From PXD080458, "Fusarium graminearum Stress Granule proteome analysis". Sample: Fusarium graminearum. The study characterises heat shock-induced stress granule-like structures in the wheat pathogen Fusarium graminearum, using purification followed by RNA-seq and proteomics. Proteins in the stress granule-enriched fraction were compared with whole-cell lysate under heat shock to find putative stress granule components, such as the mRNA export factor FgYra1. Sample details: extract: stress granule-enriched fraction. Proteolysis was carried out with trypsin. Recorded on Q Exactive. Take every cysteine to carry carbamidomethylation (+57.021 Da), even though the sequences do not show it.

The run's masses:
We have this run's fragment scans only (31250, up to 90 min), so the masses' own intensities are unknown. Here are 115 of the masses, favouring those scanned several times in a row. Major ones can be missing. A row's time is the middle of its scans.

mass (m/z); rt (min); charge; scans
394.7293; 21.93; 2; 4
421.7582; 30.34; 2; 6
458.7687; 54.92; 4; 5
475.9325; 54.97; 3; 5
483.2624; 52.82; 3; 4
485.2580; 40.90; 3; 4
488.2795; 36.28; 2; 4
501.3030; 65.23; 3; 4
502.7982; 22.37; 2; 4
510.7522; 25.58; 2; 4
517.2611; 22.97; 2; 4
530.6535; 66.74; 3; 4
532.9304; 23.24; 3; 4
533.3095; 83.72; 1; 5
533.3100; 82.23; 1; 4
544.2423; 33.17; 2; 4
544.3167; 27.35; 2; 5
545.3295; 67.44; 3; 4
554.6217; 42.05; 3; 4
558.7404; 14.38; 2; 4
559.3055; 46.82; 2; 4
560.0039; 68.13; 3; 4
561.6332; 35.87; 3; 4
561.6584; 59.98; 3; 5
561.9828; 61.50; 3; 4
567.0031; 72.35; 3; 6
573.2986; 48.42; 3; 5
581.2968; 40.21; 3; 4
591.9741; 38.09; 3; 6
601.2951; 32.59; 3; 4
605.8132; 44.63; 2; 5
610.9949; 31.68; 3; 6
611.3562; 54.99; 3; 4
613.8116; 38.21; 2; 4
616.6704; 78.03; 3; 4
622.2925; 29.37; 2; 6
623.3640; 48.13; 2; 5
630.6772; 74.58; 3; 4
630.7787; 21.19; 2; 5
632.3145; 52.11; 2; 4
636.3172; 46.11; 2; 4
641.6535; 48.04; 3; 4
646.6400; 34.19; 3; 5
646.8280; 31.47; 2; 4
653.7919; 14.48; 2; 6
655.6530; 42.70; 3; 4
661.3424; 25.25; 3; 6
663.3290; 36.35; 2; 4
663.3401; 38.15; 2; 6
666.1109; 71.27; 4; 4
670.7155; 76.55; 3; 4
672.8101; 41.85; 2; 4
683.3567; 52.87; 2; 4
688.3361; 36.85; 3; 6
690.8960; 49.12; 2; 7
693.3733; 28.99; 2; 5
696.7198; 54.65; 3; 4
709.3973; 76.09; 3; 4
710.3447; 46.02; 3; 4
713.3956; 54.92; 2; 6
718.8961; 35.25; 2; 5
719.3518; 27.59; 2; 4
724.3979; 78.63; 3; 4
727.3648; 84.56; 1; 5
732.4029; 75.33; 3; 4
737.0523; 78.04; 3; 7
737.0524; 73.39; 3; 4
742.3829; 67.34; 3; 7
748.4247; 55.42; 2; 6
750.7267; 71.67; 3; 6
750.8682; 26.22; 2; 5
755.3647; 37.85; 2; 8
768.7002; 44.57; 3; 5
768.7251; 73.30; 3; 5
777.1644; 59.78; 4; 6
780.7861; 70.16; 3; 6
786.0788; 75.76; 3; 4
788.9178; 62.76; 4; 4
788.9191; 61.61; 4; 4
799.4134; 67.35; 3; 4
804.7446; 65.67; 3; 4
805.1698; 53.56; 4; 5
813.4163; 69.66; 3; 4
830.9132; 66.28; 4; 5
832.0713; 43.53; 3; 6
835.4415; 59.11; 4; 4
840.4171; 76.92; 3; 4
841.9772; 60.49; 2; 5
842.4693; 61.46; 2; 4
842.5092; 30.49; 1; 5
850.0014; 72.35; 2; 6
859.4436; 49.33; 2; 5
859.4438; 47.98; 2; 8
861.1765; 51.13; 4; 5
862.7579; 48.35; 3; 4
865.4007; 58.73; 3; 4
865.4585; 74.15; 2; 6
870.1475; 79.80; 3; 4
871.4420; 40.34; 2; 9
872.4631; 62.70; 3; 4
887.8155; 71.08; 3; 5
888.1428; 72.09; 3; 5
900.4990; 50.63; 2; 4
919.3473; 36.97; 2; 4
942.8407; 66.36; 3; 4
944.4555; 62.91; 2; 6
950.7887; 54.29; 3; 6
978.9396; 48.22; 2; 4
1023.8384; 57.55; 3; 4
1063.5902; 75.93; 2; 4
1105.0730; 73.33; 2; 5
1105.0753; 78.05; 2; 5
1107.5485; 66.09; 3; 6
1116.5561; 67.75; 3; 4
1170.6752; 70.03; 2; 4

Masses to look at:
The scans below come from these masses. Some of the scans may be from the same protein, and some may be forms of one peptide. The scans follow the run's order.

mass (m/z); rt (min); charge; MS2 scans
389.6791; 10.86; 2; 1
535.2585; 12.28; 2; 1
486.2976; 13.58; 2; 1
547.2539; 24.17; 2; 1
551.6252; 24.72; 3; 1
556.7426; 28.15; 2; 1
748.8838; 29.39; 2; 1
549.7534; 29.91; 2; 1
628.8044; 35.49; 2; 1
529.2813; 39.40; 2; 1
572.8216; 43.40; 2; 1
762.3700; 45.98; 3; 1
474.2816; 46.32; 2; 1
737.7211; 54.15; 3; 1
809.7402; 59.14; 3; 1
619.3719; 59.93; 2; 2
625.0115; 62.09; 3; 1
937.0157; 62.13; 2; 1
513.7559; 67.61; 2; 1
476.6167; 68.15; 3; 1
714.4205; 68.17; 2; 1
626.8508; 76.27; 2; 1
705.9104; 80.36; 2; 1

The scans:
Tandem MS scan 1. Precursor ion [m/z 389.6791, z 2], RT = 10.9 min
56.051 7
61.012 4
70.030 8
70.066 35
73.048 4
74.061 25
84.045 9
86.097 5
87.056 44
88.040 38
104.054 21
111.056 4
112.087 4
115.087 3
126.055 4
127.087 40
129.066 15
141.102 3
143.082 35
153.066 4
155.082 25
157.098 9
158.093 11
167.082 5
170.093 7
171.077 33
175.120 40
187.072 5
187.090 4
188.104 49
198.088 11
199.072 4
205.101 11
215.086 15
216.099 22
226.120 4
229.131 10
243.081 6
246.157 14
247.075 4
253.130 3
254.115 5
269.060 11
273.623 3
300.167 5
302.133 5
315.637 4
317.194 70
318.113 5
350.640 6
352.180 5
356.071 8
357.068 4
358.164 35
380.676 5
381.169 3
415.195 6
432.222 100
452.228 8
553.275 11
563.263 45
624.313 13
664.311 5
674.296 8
Hits:
1) NTMDAAR, very strong
From: ADP/ATP translocase (FUG_LOCUS355984, A0A2H3FKN8, Gibberella zeae)
Fragment ions:
ion	m/z
y1	175.120
y2	246.157
y3	317.194
y4	432.222
y5	563.263
y6	664.311
b2	216.099
y1-17	158.093
y2-17	229.131
y3-17	300.167
y4-17	415.195
y5-17(2+)	273.623
b2-18	198.088
b2-17	199.072
a1	87.056
a2	188.104
precursor-18(2+)	380.676
precursor-17(2+)	381.169
int. AA-28	115.087
int. AA	143.082
int. DA	187.072
int. MD	247.075
int. MDA	318.113
imm T	74.061
imm D	88.040
imm M	104.054
imm R-17	112.087
Likely co-fragmented peptide: GPATYNR, charge 2, m/z 389.70; its peaks: b2 155.082, b3 226.120, y3 452.228, y4 553.275, y5 624.313

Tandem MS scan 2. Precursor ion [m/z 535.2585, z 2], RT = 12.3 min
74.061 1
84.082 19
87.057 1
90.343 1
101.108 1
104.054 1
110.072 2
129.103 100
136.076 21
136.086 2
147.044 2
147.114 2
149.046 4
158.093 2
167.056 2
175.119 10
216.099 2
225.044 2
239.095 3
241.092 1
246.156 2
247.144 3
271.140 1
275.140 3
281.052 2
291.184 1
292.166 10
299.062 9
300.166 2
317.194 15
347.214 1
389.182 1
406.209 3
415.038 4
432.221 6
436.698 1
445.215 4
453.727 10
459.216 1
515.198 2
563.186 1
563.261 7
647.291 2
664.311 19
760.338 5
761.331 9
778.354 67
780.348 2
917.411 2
Compared with scan 1, this peptide measures about 291.16 Da heavier. Recurring here: scan 1's y1, y2, y3, y4, y5 and y6.
Hits:
1) YKNTMDAAR, very strong
From: ADP/ATP translocase (FUG_LOCUS355984, A0A2H3FKN8, Gibberella zeae)
Fragment ions:
ion	m/z
y1	175.119
y2	246.156
y3	317.194
y4	432.221
y5	563.261
y6	664.311
y7	778.354
y8(2+)	453.727
b2	292.166
b3	406.209
y1-17	158.093
y3-17	300.166
y7-18	760.338
y7-17	761.331
y8-17(2+)	445.215
b2-17	275.140
b3-17	389.182
int. NT	216.099
imm T	74.061
imm K-17	84.082
imm N	87.057
imm K	101.108
imm M	104.054
imm Y	136.076

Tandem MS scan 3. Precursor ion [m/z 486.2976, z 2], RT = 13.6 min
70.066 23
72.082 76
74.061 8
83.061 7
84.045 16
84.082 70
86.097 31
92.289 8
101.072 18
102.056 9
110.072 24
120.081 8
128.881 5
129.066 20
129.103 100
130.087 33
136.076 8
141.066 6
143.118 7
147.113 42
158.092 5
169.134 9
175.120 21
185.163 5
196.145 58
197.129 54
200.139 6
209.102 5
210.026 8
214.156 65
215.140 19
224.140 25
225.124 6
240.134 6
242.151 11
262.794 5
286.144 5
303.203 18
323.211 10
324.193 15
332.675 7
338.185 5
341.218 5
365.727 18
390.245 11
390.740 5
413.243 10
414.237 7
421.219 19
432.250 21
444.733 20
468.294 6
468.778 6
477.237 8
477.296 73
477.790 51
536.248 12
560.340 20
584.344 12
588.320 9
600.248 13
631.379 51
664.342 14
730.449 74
Hits:
1) QIVAKEGVK, very strong
From: ADP/ATP translocase (FUG_LOCUS355984, A0A2H3FKN8, Gibberella zeae)
Fragment ions:
ion	m/z
y1	147.113
y3	303.203
y4	432.250
y5	560.340
y6	631.379
y7	730.449
y7(2+)	365.727
b2	242.151
b3	341.218
b8(2+)	413.243
y1-18	129.103
y1-17	130.087
y4-18	414.237
b2-18	224.140
b2-17	225.124
b3-18	323.211
b3-17	324.193
a1	101.072
a2	214.156
precursor-18(2+)	477.296
precursor-17(2+)	477.790
int. AK	200.139
imm V	72.082
imm E-18	84.045
imm K-17	84.082
imm L/I	86.097
imm E	102.056

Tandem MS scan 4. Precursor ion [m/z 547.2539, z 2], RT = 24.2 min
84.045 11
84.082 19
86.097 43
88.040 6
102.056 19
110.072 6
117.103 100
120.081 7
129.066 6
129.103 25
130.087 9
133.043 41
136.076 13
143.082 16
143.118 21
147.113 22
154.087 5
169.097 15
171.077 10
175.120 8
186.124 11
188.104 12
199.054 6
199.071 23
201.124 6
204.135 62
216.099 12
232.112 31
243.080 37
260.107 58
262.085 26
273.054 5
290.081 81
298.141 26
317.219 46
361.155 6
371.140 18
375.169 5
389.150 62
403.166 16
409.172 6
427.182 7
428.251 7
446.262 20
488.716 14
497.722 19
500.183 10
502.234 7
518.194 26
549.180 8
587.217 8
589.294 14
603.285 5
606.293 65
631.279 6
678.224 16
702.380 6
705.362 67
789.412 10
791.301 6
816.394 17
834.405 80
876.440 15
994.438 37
Hits:
1) VCEVCEIGK, very strong
From: Coatomer subunit alpha (FUG_LOCUS562621, A0A4U9ET50, Gibberella zeae)
Fragment ions:
ion	m/z
y1	147.113
y2	204.135
y3	317.219
y4	446.262
y5	606.293
y6	705.362
y7	834.405
y8	994.438
y8(2+)	497.722
b2	260.107
b3	389.150
y1-18	129.103
y1-17	130.087
y2-18	186.124
y4-18	428.251
y7-18	816.394
y8-18(2+)	488.716
b3-18	371.140
a2	232.112
a3	361.155
int. CE-28	262.085
int. CE	290.081
int. CEI	403.166
int. VCEI	502.234
int. EVCE	518.194
int. CEVC	549.180
imm E-18	84.045
imm K-17	84.082
imm L/I	86.097
imm E	102.056
imm C(cam)	133.043

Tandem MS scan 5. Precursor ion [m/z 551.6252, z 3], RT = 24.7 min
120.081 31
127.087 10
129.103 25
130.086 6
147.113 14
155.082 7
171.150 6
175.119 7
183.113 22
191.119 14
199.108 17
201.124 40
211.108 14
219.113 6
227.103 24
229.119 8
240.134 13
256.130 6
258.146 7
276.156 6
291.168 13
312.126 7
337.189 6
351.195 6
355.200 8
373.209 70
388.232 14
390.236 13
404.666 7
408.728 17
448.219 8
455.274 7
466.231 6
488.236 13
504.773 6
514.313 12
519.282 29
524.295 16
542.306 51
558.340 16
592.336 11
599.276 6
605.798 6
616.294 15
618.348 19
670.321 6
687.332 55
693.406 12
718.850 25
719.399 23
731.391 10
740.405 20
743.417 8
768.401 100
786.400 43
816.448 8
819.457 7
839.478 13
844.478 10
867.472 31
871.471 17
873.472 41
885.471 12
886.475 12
Hits:
1) RQLGSPEVVAQDPEK, very strong
From: Coatomer subunit alpha (FUG_LOCUS562621, A0A4U9ET50, Gibberella zeae)
Fragment ions:
ion	m/z
y1	147.113
y2	276.156
y3	373.209
y4	488.236
y5	616.294
y6	687.332
y7	786.400
y8	885.471
b4	455.274
b5	542.306
b7	768.401
b8	867.472
y1-18	129.103
y1-17	130.086
y2-18	258.146
y3-18	355.200
b3-17(2+)	191.119
b5-18	524.295
a5	514.313
a7	740.405
a8	839.478
int. PE-28	199.108
int. EV-28	201.124
int. EV-18	211.108
int. PE	227.103
int. EV	229.119
y8 isotope	886.475
Likely co-fragmented peptide: FAPESDHGANAGLAAAR, charge 3, m/z 552.27; its peaks: y1 175.119, b2 219.113, y4 388.232, y6 558.340, y8 743.417, y10 871.471

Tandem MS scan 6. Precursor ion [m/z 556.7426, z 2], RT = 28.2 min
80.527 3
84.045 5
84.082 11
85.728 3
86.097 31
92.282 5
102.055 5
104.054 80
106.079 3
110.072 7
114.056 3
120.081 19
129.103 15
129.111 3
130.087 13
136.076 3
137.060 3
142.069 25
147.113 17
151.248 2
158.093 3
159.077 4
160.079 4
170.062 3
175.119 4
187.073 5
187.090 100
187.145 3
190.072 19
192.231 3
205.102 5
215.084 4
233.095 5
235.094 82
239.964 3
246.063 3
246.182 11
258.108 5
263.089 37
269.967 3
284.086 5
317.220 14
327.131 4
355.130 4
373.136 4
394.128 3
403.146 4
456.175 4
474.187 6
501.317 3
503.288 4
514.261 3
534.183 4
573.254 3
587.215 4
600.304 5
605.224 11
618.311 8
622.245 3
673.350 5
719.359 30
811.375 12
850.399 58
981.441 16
Hits:
1) MMMTS[+27.9949]GEAVK, strong
From: ADP/ATP translocase (FUG_LOCUS355984, A0A2H3FKN8, Gibberella zeae)
Fragment ions:
ion	m/z
y1	147.113
y2	246.182
y3	317.220
y5	503.288
y6	618.311
y7	719.359
y8	850.399
y9	981.441
b2	263.089
b3	394.128
y1-18	129.103
y1-17	130.087
y6-18	600.304
a2	235.094
int. GE-28	159.077
int. GE	187.073
int. MT-28	205.102
int. MT-18	215.084
int. MT	233.095
int. GEA	258.108
int. S[+27.9949]GEA	373.136
int. TS[+27.9949]GE	403.146
imm E-18	84.045
imm K-17	84.082
imm E	102.055
imm M	104.054

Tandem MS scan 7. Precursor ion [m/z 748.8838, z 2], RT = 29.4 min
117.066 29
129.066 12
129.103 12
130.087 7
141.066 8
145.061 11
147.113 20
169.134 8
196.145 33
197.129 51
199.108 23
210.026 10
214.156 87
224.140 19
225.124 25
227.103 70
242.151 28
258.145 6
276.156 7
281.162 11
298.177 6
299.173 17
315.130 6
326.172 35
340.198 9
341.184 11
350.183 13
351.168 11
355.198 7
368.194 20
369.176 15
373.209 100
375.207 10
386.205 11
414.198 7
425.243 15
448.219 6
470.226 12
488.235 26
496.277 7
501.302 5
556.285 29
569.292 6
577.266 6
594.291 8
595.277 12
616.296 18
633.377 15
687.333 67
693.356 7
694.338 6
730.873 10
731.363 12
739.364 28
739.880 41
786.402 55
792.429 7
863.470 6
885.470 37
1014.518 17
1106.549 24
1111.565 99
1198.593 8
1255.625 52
Relative to scan 5, the neutral mass is about 156.10 Da lighter. Shared peaks include that scan's y1, y2, y3, y4, y5, y6, y7 and y8. Moved by the same mass: that scan's b4 to 299.173 (b3 here), b5 to 386.205 (b4 here).
Hits:
1) QLGSPEVVAQDPEK, very strong
From: Coatomer subunit alpha (FUG_LOCUS562621, A0A4U9ET50, Gibberella zeae)
Fragment ions:
ion	m/z
y1	147.113
y2	276.156
y3	373.209
y4	488.235
y5	616.296
y6	687.333
y7	786.402
y8	885.470
y9	1014.518
y10	1111.565
y10(2+)	556.285
y11	1198.593
y12	1255.625
b2	242.151
b3	299.173
b4	386.205
y1-18	129.103
y1-17	130.087
y2-18	258.145
y3-18	355.198
y4-18	470.226
b2-18	224.140
b2-17	225.124
b3-18	281.162
b4-18	368.194
b4-17	369.176
b6-18	594.291
b6-17	595.277
b7-18	693.356
b7-17	694.338
b8-18	792.429
b9-18	863.470
b11-18	1106.549
a2	214.156
precursor-18(2+)	739.880
int. GS-28	117.066
int. GS	145.061
int. PE-28	199.108
int. PE	227.103
int. AQD	315.130
int. PEV	326.172
int. VAQD	414.198
int. PEVV	425.243
int. PEVVA	496.277

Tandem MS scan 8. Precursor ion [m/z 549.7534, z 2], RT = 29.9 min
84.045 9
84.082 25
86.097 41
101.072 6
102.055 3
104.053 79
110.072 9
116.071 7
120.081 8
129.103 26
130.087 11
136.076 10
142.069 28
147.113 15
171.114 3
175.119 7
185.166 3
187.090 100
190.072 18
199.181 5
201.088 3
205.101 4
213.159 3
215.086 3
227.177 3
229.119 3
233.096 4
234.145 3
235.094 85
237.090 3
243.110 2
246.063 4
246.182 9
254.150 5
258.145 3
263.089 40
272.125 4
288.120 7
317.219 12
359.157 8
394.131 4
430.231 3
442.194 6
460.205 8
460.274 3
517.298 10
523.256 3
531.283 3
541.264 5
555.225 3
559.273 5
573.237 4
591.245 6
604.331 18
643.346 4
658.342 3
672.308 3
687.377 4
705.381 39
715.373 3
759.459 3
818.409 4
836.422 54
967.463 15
Compared with scan 6, the neutral mass is about 13.98 Da lighter. The peaks in common include that scan's b2, b3, y1, y2 and y3. Moved by the same mass: that scan's y6 to 604.331, y7 to 705.381, y8 to 836.422, y9 to 967.463.
Hits:
1) MMMTSGE[+14.0157]AVK, strong
From: ADP/ATP translocase (FUG_LOCUS355984, A0A2H3FKN8, Gibberella zeae)
Fragment ions:
ion	m/z
y1	147.113
y2	246.182
y3	317.219
y4	460.274
y5	517.298
y6	604.331
y7	705.381
y8	836.422
y9	967.463
b2	263.089
b3	394.131
y1-18	129.103
y1-17	130.087
y7-18	687.377
y8-18	818.409
a2	235.094
int. AV	171.114
int. GE[+14.0157]	201.088
int. MT-28	205.101
int. MT-18	215.086
int. MT	233.096
int. GE[+14.0157]A	272.125
int. SGE[+14.0157]	288.120
int. SGE[+14.0157]A	359.157
imm K-17	84.082
imm M	104.053

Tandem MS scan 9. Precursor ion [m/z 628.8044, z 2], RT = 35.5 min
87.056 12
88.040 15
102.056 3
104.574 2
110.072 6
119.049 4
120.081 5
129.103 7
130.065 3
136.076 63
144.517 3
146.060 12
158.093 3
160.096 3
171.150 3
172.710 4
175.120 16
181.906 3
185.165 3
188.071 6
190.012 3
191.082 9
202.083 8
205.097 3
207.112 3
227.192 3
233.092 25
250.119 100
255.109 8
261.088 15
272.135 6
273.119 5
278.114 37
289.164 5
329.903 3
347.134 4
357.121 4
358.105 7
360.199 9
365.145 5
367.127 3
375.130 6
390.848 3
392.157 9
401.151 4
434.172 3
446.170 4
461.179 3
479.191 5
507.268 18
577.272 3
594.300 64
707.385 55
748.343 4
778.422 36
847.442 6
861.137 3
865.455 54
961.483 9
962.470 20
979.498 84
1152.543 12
Hits:
1) NYNSALSFANR, very strong
From: Coatomer subunit alpha (FUG_LOCUS562621, A0A4U9ET50, Gibberella zeae)
Fragment ions:
ion	m/z
y1	175.120
y2	289.164
y3	360.199
y4	507.268
y5	594.300
y6	707.385
y7	778.422
y8	865.455
y9	979.498
b2	278.114
b3	392.157
b4	479.191
y1-17	158.093
y2-17	272.135
y5-17	577.272
y8-18	847.442
y9-18	961.483
y9-17	962.470
b2-17	261.088
b3-17	375.130
b4-18	461.179
a1	87.056
a2	250.119
int. NS	202.083
int. NSA-18	255.109
int. NSA	273.119
int. YNS-18	347.134
int. YNS	365.145
imm F	120.081
imm Y	136.076

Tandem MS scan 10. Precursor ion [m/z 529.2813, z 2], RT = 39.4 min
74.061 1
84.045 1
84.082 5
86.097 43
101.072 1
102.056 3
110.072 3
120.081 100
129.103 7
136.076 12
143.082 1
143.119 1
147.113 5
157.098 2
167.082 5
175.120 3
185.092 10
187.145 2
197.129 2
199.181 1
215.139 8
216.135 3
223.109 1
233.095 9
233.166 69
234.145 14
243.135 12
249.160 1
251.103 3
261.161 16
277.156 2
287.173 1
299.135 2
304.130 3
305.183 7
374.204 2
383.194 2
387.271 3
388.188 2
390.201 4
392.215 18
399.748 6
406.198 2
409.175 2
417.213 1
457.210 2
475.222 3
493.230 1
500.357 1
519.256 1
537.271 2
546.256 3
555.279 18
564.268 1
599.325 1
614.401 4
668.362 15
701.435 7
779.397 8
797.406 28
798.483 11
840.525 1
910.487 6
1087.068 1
Hits:
1) FLEIYSASK, very strong
From: Coatomer subunit alpha (FUG_LOCUS562621, A0A4U9ET50, Gibberella zeae)
Fragment ions:
ion	m/z
y1	147.113
y2	234.145
y3	305.183
y4	392.215
y5	555.279
y6	668.362
y7	797.406
y8	910.487
b2	261.161
b3	390.201
y1-18	129.103
y2-18	216.135
y3-18	287.173
y4-18	374.204
y5-18	537.271
y7-18	779.397
a2	233.166
int. LE-28	215.139
int. YS-28	223.109
int. LE	243.135
int. IY-28	249.160
int. YS	251.103
int. IY	277.156
int. EIY-18	388.188
int. EIY	406.198
int. YSAS	409.175
int. EIYS	493.230
imm E-18	84.045
imm K-17	84.082
imm L/I	86.097
imm E	102.056
imm F	120.081
imm Y	136.076
Likely co-fragmented peptide: EMPSNLVLR, charge 2, m/z 529.79; its peaks: y1 175.120, y3 387.271, y4 500.357, y5 614.401, y6 701.435, y7 798.483

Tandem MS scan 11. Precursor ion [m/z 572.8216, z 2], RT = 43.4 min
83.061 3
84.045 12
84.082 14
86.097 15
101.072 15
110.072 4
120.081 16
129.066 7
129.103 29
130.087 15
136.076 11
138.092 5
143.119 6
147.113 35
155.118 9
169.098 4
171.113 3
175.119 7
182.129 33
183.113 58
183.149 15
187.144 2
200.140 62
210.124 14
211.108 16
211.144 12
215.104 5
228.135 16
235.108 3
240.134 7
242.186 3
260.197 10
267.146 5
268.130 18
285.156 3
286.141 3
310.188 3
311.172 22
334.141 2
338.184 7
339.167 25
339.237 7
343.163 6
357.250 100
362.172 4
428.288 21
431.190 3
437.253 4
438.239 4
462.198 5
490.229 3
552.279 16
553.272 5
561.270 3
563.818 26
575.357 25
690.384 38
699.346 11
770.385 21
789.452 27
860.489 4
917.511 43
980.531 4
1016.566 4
Hits:
1) QVGAVDFAPLK, very strong
From: Coatomer subunit alpha (FUG_LOCUS562621, A0A4U9ET50, Gibberella zeae)
Fragment ions:
ion	m/z
y1	147.113
y2	260.197
y3	357.250
y4	428.288
y5	575.357
y6	690.384
y7	789.452
y8	860.489
y9	917.511
b2	228.135
b3	285.156
y1-18	129.103
y1-17	130.087
y2-18	242.186
y3-18	339.237
b2-18	210.124
b2-17	211.108
b3-18	267.146
b3-17	268.130
b4-18	338.184
b4-17	339.167
b5-18	437.253
b5-17	438.239
b6-18	552.279
b7-18	699.346
b8-18	770.385
b10-18	980.531
a1	101.072
a2	200.140
precursor-18(2+)	563.818
int. GA	129.066
int. AV-28	143.119
int. AP	169.098
int. AV	171.113
int. PL-28	183.149
int. PL	211.144
int. VD	215.104
int. AVD	286.141
int. DFA	334.141
int. GAVD	343.163
int. VDF	362.172
int. DFAP	431.190
imm Q-17	84.045
imm K-17	84.082
imm L/I	86.097
imm F	120.081

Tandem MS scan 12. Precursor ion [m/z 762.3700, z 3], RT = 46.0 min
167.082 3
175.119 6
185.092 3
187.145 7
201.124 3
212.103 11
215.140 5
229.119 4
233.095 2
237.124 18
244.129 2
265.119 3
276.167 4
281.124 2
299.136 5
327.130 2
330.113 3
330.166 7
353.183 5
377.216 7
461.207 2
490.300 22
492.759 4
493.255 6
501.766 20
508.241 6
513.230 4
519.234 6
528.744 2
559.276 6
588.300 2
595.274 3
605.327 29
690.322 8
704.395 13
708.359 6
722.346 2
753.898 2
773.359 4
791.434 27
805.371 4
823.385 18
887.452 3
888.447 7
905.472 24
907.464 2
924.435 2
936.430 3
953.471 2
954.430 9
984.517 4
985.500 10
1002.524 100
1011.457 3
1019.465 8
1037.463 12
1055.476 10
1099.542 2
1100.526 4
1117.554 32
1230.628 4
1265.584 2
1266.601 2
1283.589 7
Hits:
1) TYKDSLDMTIDPNSVDLTTR, very strong
From: DUF7707 domain-containing protein (FUG_LOCUS257699, A0A2H3FTU0, Gibberella zeae)
Fragment ions:
ion	m/z
y1	175.119
y2	276.167
y3	377.216
y4	490.300
y5	605.327
y6	704.395
y7	791.434
y8	905.472
y9	1002.524
y9(2+)	501.766
y10	1117.554
y10(2+)	559.276
y11	1230.628
b2	265.119
b4	508.241
b5	595.274
b6	708.359
b7	823.385
b8	954.430
b9	1055.476
b11	1283.589
y5-17	588.300
y8-17	888.447
y9-18	984.517
y9-17	985.500
y9-18(2+)	492.759
y9-17(2+)	493.255
y10-18	1099.542
y10-17	1100.526
b7-18	805.371
b9-18	1037.463
b9-18(2+)	519.234
b11-18	1265.584
a2	237.124
int. TI-28	187.145
int. SL	201.124
int. PN	212.103
int. TI	215.140
int. LD	229.119
int. MT	233.095
int. KD	244.129
int. PNS-18	281.124
int. PNS	299.136
int. DPN	327.130
int. TID	330.166
int. LDMT	461.207
int. PNSVD	513.230

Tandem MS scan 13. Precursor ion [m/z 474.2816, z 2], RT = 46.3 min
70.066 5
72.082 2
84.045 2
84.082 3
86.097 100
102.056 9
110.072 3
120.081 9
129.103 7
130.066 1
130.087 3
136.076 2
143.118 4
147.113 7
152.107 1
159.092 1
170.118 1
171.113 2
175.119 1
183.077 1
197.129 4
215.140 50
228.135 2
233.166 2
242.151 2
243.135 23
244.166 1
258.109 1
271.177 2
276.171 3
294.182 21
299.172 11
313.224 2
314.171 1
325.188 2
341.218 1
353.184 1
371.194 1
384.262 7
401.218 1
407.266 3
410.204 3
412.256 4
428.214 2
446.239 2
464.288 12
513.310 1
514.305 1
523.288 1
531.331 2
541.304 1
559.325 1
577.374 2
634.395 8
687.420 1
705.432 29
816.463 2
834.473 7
Hits:
1) LEAGIGIFK, very strong
From: Coatomer subunit alpha (FUG_LOCUS562621, A0A4U9ET50, Gibberella zeae)
Fragment ions:
ion	m/z
y1	147.113
y2	294.182
y3	407.266
y4	464.288
y5	577.374
y6	634.395
y7	705.432
y8	834.473
b2	243.135
b3	314.171
b4	371.194
b6	541.304
y1-18	129.103
y1-17	130.087
y2-18	276.171
y8-18	816.463
b4-18	353.184
b6-18	523.288
a2	215.140
int. GI-28	143.118
int. GI	171.113
int. GIG	228.135
int. AGI	242.151
int. EAG	258.109
int. AGIG	299.172
int. GIGI	341.218
imm E-18	84.045
imm K-17	84.082
imm L/I	86.097
imm E	102.056
imm F	120.081

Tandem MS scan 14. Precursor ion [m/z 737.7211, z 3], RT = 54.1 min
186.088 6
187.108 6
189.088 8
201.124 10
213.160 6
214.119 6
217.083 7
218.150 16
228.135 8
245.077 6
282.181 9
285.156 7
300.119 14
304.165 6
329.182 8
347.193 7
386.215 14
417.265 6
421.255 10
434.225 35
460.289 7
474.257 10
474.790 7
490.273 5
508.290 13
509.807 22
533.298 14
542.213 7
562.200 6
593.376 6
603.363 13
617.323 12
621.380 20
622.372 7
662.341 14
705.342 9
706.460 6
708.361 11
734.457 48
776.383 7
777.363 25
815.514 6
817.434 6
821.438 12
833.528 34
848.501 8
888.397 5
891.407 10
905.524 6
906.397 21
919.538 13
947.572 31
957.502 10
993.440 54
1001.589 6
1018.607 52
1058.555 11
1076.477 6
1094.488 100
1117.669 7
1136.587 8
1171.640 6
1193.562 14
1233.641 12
Hits:
1) GILHSILVNAVTSEDEVSEAK, very strong
From: Coatomer subunit alpha (FUG_LOCUS562621, A0A4U9ET50, Gibberella zeae)
Fragment ions:
ion	m/z
y2	218.150
y3	347.193
y4	434.225
y5	533.298
y6	662.341
y7	777.363
y8	906.397
y9	993.440
y10	1094.488
y11	1193.562
b4	421.255
b5	508.290
b6	621.380
b7	734.457
b8	833.528
b8(2+)	417.265
b9	947.572
b10	1018.607
b10(2+)	509.807
b11	1117.669
y2-17	201.124
y3-18	329.182
y8-18	888.397
y10-18	1076.477
b5-18	490.273
b6-18	603.363
b8-18	815.514
b10-17	1001.589
a6	593.376
a7	706.460
int. NA	186.088
int. VS	187.108
int. TS	189.088
int. LV	213.160
int. VN	214.119
int. SE	217.083
int. ED	245.077
int. VNA	285.156
Likely co-fragmented peptide: FGVLTTEDLIPGGR, charge 2, m/z 737.89; its peaks: b3 304.165, y4 386.215, y9 957.502, y10 1058.555, y11 1171.640

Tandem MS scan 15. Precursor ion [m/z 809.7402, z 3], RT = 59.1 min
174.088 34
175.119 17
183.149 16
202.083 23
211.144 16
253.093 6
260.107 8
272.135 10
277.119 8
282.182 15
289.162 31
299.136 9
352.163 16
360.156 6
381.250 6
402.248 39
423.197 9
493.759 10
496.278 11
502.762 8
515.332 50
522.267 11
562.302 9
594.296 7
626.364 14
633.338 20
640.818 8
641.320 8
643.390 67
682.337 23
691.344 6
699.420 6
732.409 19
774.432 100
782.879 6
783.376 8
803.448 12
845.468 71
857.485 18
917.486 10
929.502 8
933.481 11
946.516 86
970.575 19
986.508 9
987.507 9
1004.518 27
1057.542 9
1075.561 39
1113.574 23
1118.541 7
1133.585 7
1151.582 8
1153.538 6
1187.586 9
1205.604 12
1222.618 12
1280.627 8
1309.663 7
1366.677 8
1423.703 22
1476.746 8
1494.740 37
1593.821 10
Hits:
1) NSPLAVDHVAGGSFETAMQLLNR, very strong
From: Coatomer subunit alpha (FUG_LOCUS562621, A0A4U9ET50, Gibberella zeae)
Fragment ions:
ion	m/z
y1	175.119
y2	289.162
y3	402.248
y4	515.332
y5	643.390
y6	774.432
y7	845.468
y8	946.516
y9	1075.561
y10	1222.618
y11	1309.663
y12	1366.677
y13	1423.703
y14	1494.740
y15	1593.821
y21(2+)	1113.574
b2	202.083
b3	299.136
b9	933.481
b10	1004.518
b10(2+)	502.762
b13	1205.604
y2-17	272.135
y5-17	626.364
y9-18	1057.542
b10-18	986.508
b10-18(2+)	493.759
b11-18(2+)	522.267
b13-18	1187.586
b13-18(2+)	594.296
b16-18(2+)	782.879
a2	174.088
int. PL-28	183.149
int. PL	211.144
int. DH	253.093
int. MQ	260.107
int. FE	277.119
int. PLA	282.182
int. VDH	352.163
int. PLAV	381.250
int. AVDH	423.197
int. PLAVD	496.278
int. PLAVDH	633.338
b16-18(2+) isotope	783.376
b10-18 isotope	987.507

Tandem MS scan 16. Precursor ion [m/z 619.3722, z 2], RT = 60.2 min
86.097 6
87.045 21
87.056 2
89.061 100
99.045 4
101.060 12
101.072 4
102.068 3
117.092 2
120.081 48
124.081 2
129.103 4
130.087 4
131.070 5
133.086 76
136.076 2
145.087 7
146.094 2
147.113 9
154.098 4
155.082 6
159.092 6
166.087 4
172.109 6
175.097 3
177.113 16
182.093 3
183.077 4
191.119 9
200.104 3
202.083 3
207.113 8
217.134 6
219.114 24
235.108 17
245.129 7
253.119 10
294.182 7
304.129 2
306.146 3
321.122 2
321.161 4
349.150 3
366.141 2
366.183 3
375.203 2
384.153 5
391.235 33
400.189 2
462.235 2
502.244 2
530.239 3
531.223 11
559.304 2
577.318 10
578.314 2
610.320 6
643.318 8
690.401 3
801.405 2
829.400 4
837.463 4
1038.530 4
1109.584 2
Hits: unidentified
Part of the spectrum fits: QASNFLWPFK, charge 2, m/z 619.32; its peaks: y1 147.113, b2 200.104, y2 294.182, y3 391.235, y4 577.318, y5 690.401, y6 837.463, y9 1109.584

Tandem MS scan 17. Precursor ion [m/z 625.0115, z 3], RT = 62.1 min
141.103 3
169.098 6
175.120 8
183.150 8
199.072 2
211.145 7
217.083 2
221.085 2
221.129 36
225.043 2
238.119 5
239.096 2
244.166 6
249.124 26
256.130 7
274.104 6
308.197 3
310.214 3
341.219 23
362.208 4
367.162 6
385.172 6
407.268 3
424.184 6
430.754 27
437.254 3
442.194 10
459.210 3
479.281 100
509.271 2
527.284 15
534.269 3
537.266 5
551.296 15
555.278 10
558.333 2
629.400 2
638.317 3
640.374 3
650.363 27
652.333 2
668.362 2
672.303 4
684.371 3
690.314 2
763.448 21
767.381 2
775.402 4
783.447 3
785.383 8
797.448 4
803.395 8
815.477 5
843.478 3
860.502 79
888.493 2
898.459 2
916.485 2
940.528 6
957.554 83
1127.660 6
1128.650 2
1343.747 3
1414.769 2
Hits:
1) TFLPASEGLPPLVNYVR, very strong
From: Coatomer subunit alpha (FUG_LOCUS562621, A0A4U9ET50, Gibberella zeae)
Fragment ions:
ion	m/z
y1	175.120
y3	437.254
y4	551.296
y5	650.363
y6	763.448
y7	860.502
y7(2+)	430.754
y8	957.554
y8(2+)	479.281
y10	1127.660
y12	1343.747
y13	1414.769
b2	249.124
b3	362.208
b8	803.395
b9	916.485
y4-17	534.269
y7-17	843.478
y8-17	940.528
b8-18	785.383
a2	221.129
a8	775.402
int. PA-28	141.103
int. PA	169.098
int. LP-28	183.150
int. SE-18	199.072
int. LP	211.145
int. SE	217.083
int. PAS-18	238.119
int. PAS	256.130
int. SEG	274.104
int. LPP	308.197
int. PLV	310.214
int. PASE	385.172
int. PPLV	407.268
int. PASEG	442.194
int. PASEGL	555.278
int. PPLVNY	684.371

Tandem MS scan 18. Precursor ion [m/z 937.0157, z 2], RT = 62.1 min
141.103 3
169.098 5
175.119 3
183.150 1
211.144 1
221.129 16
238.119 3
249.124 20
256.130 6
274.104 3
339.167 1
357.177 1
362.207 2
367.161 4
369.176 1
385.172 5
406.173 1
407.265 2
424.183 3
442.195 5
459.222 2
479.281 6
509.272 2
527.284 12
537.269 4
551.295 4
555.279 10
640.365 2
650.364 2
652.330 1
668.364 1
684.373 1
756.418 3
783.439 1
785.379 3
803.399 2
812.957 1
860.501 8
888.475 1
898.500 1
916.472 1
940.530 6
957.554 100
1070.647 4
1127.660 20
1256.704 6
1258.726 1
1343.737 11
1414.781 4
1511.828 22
Same neutral mass as scan 17, at another charge and at about the same time. The peaks in common include scan 17's y4, y5, y7, y8, y8(2+), y10, y12 and y13.
Hits:
1) TFLPASEGLPPLVNYVR, very strong
From: Coatomer subunit alpha (FUG_LOCUS562621, A0A4U9ET50, Gibberella zeae)
Fragment ions:
ion	m/z
y1	175.119
y4	551.295
y5	650.364
y7	860.501
y8	957.554
y8(2+)	479.281
y9	1070.647
y10	1127.660
y11	1256.704
y12	1343.737
y13	1414.781
y14	1511.828
y14(2+)	756.418
y15(2+)	812.957
b2	249.124
b3	362.207
b8	803.399
b9	916.472
y8-17	940.530
b8-18	785.379
a2	221.129
int. PA-28	141.103
int. PA	169.098
int. LP-28	183.150
int. LP	211.144
int. PAS-18	238.119
int. PAS	256.130
int. SEG	274.104
int. PASE	385.172
int. PPLV	407.265
int. PASEG	442.195
int. PASEGL	555.279
int. PPLVNY	684.373

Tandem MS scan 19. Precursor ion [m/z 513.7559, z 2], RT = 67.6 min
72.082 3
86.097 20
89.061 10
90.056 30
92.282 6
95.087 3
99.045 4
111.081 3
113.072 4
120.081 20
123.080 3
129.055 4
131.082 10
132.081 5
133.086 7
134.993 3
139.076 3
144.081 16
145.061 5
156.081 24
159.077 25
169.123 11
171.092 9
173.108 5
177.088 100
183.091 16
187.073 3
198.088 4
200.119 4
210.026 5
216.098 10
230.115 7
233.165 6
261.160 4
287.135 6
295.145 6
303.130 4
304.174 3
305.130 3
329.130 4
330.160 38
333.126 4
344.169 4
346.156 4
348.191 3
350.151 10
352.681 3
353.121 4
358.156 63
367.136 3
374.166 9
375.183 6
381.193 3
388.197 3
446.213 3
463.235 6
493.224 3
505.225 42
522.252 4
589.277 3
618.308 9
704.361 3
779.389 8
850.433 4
Hits: unidentified

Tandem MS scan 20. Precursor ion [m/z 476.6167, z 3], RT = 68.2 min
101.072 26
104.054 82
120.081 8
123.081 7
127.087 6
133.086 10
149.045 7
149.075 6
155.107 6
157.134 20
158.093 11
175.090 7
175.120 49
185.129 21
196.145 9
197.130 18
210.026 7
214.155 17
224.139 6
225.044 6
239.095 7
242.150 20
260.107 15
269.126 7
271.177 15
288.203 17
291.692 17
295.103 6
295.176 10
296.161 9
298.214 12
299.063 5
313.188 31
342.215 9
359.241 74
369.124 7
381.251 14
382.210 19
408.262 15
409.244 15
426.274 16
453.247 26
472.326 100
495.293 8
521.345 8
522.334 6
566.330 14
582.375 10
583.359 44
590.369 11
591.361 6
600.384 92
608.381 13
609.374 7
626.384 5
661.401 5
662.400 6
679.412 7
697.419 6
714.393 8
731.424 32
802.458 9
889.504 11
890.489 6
Hits:
1) QLALLSAMQLAIR, very strong
From: Coatomer subunit alpha (FUG_LOCUS562621, A0A4U9ET50, Gibberella zeae)
Fragment ions:
ion	m/z
y1	175.120
y2	288.203
y3	359.241
y4	472.326
y5	600.384
y6	731.424
y7	802.458
y8	889.504
b2	242.150
b3	313.188
b4	426.274
b6	626.384
b7	697.419
y1-17	158.093
y2-17	271.177
y3-17	342.215
y5-17	583.359
y6-17	714.393
b2-18	224.139
b3-18	295.176
b3-17	296.161
b4-18	408.262
b4-17	409.244
b5-18	521.345
b5-17	522.334
b6-18	608.381
b7-18	679.412
a1	101.072
a2	214.155
int. LA-28	157.134
int. LA	185.129
int. MQ	260.107
int. LAL	298.214
imm M	104.054

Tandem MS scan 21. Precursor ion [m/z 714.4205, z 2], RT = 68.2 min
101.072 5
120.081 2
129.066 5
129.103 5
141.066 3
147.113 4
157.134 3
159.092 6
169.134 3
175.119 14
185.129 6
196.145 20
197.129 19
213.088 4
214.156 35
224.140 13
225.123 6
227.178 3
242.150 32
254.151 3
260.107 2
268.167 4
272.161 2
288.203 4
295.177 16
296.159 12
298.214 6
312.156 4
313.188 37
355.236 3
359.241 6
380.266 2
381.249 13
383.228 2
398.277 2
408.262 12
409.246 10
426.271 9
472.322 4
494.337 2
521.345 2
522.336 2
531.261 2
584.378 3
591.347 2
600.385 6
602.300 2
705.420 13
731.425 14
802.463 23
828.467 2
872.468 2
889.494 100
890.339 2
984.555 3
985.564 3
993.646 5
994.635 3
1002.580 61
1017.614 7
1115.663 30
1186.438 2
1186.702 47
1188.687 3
Same neutral mass as scan 20, at another charge and at about the same time. Shared peaks include that scan's y1, y2, y3, y4, y5, y6, y7 and y8.
Hits:
1) QLALLSAMQLAIR, very strong
From: Coatomer subunit alpha (FUG_LOCUS562621, A0A4U9ET50, Gibberella zeae)
Fragment ions:
ion	m/z
y1	175.119
y2	288.203
y3	359.241
y4	472.322
y5	600.385
y6	731.425
y7	802.463
y8	889.494
y9	1002.580
y10	1115.663
y11	1186.702
b2	242.150
b3	313.188
b4	426.271
b8	828.467
y8-17	872.468
b2-18	224.140
b2-17	225.123
b3-18	295.177
b3-17	296.159
b4-18	408.262
b4-17	409.246
b5-18	521.345
a1	101.072
a2	214.156
a4	398.277
precursor-18(2+)	705.420
int. LA-28	157.134
int. LA	185.129
int. LL	227.178
int. LSA-18	254.151
int. MQ	260.107
int. LSA	272.161
int. LAL	298.214

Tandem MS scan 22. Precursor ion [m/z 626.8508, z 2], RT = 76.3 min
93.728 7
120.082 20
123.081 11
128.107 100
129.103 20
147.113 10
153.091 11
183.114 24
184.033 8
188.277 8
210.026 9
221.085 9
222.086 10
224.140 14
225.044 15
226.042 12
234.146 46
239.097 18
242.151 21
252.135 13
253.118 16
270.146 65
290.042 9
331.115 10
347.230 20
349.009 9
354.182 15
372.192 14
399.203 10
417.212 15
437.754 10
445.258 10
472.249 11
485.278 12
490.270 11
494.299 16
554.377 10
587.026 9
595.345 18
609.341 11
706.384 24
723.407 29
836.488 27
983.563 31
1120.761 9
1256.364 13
Hits: none found

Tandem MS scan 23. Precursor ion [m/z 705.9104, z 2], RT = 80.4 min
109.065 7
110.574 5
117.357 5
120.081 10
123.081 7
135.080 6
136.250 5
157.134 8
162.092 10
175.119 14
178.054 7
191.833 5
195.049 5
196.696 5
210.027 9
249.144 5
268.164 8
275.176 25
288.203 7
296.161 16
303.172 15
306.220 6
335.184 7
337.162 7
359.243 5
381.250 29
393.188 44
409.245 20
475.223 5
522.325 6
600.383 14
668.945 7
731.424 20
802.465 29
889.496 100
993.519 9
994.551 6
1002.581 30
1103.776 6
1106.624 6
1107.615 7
Against scan 21, the neutral mass is about 17.02 Da lighter. Shared peaks include that scan's y1, y2, y3, y5, y6, y7, y8 and y9. Shifted by that mass: that scan's b3 to 296.161, b4 to 409.245.
Hits:
1) [-17.0265]-QLALLSAMQLAIR, very strong
From: Coatomer subunit alpha (FUG_LOCUS562621, A0A4U9ET50, Gibberella zeae)
Fragment ions:
ion	m/z
y1	175.119
y2	288.203
y3	359.243
y5	600.383
y6	731.424
y7	802.465
y8	889.496
y9	1002.581
b3	296.161
b4	409.245
b5	522.325
a3	268.164
a4	381.250

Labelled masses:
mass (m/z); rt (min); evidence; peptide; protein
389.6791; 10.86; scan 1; NTMDAAR; ADP/ATP translocase (A0A2H3FKN8)
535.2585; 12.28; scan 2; YKNTMDAAR; ADP/ATP translocase (A0A2H3FKN8)
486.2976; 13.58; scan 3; QIVAKEGVK; ADP/ATP translocase (A0A2H3FKN8)
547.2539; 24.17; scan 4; VCEVCEIGK; Coatomer subunit alpha (A0A4U9ET50)
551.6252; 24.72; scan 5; RQLGSPEVVAQDPEK; Coatomer subunit alpha (A0A4U9ET50)
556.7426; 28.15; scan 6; MMMTS[+27.9949]GEAVK; ADP/ATP translocase (A0A2H3FKN8)
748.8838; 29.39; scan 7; QLGSPEVVAQDPEK; Coatomer subunit alpha (A0A4U9ET50)
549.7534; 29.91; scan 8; MMMTSGE[+14.0157]AVK; ADP/ATP translocase (A0A2H3FKN8)
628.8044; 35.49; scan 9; NYNSALSFANR; Coatomer subunit alpha (A0A4U9ET50)
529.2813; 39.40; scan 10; FLEIYSASK; Coatomer subunit alpha (A0A4U9ET50)
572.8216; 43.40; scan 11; QVGAVDFAPLK; Coatomer subunit alpha (A0A4U9ET50)
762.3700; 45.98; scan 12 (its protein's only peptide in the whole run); TYKDSLDMTIDPNSVDLTTR; DUF7707 domain-containing protein (A0A2H3FTU0) (rests on one peptide)
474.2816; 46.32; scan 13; LEAGIGIFK; Coatomer subunit alpha (A0A4U9ET50)
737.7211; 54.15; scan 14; GILHSILVNAVTSEDEVSEAK; Coatomer subunit alpha (A0A4U9ET50)
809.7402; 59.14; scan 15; NSPLAVDHVAGGSFETAMQLLNR; Coatomer subunit alpha (A0A4U9ET50)
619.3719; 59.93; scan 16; unknown; -
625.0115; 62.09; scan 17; TFLPASEGLPPLVNYVR; Coatomer subunit alpha (A0A4U9ET50)
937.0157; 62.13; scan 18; TFLPASEGLPPLVNYVR; Coatomer subunit alpha (A0A4U9ET50)
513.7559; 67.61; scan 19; unknown; -
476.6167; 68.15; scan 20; QLALLSAMQLAIR; Coatomer subunit alpha (A0A4U9ET50)
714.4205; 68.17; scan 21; QLALLSAMQLAIR; Coatomer subunit alpha (A0A4U9ET50)
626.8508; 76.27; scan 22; unknown; -
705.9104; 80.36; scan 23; [-17.0265]-QLALLSAMQLAIR; Coatomer subunit alpha (A0A4U9ET50)

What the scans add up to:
- Scans 1, 2, 3, 6 and 8: 4 peptides of ADP/ATP translocase (FUG_LOCUS355984, A0A2H3FKN8, Gibberella zeae). These scans cover residues 248-275 of its 311 residues.
- Scans 4, 5, 7, 9, 10, 11, 13, 14, 15, 17, 18, 20, 21 and 23: 11 peptides of Coatomer subunit alpha (FUG_LOCUS562621, A0A4U9ET50, Gibberella zeae). These scans cover residues 917-950, 953-978, 1017-1046, 1066-1080, 1102-1114, 1117-1127 and 1203-1211 of its 1220 residues.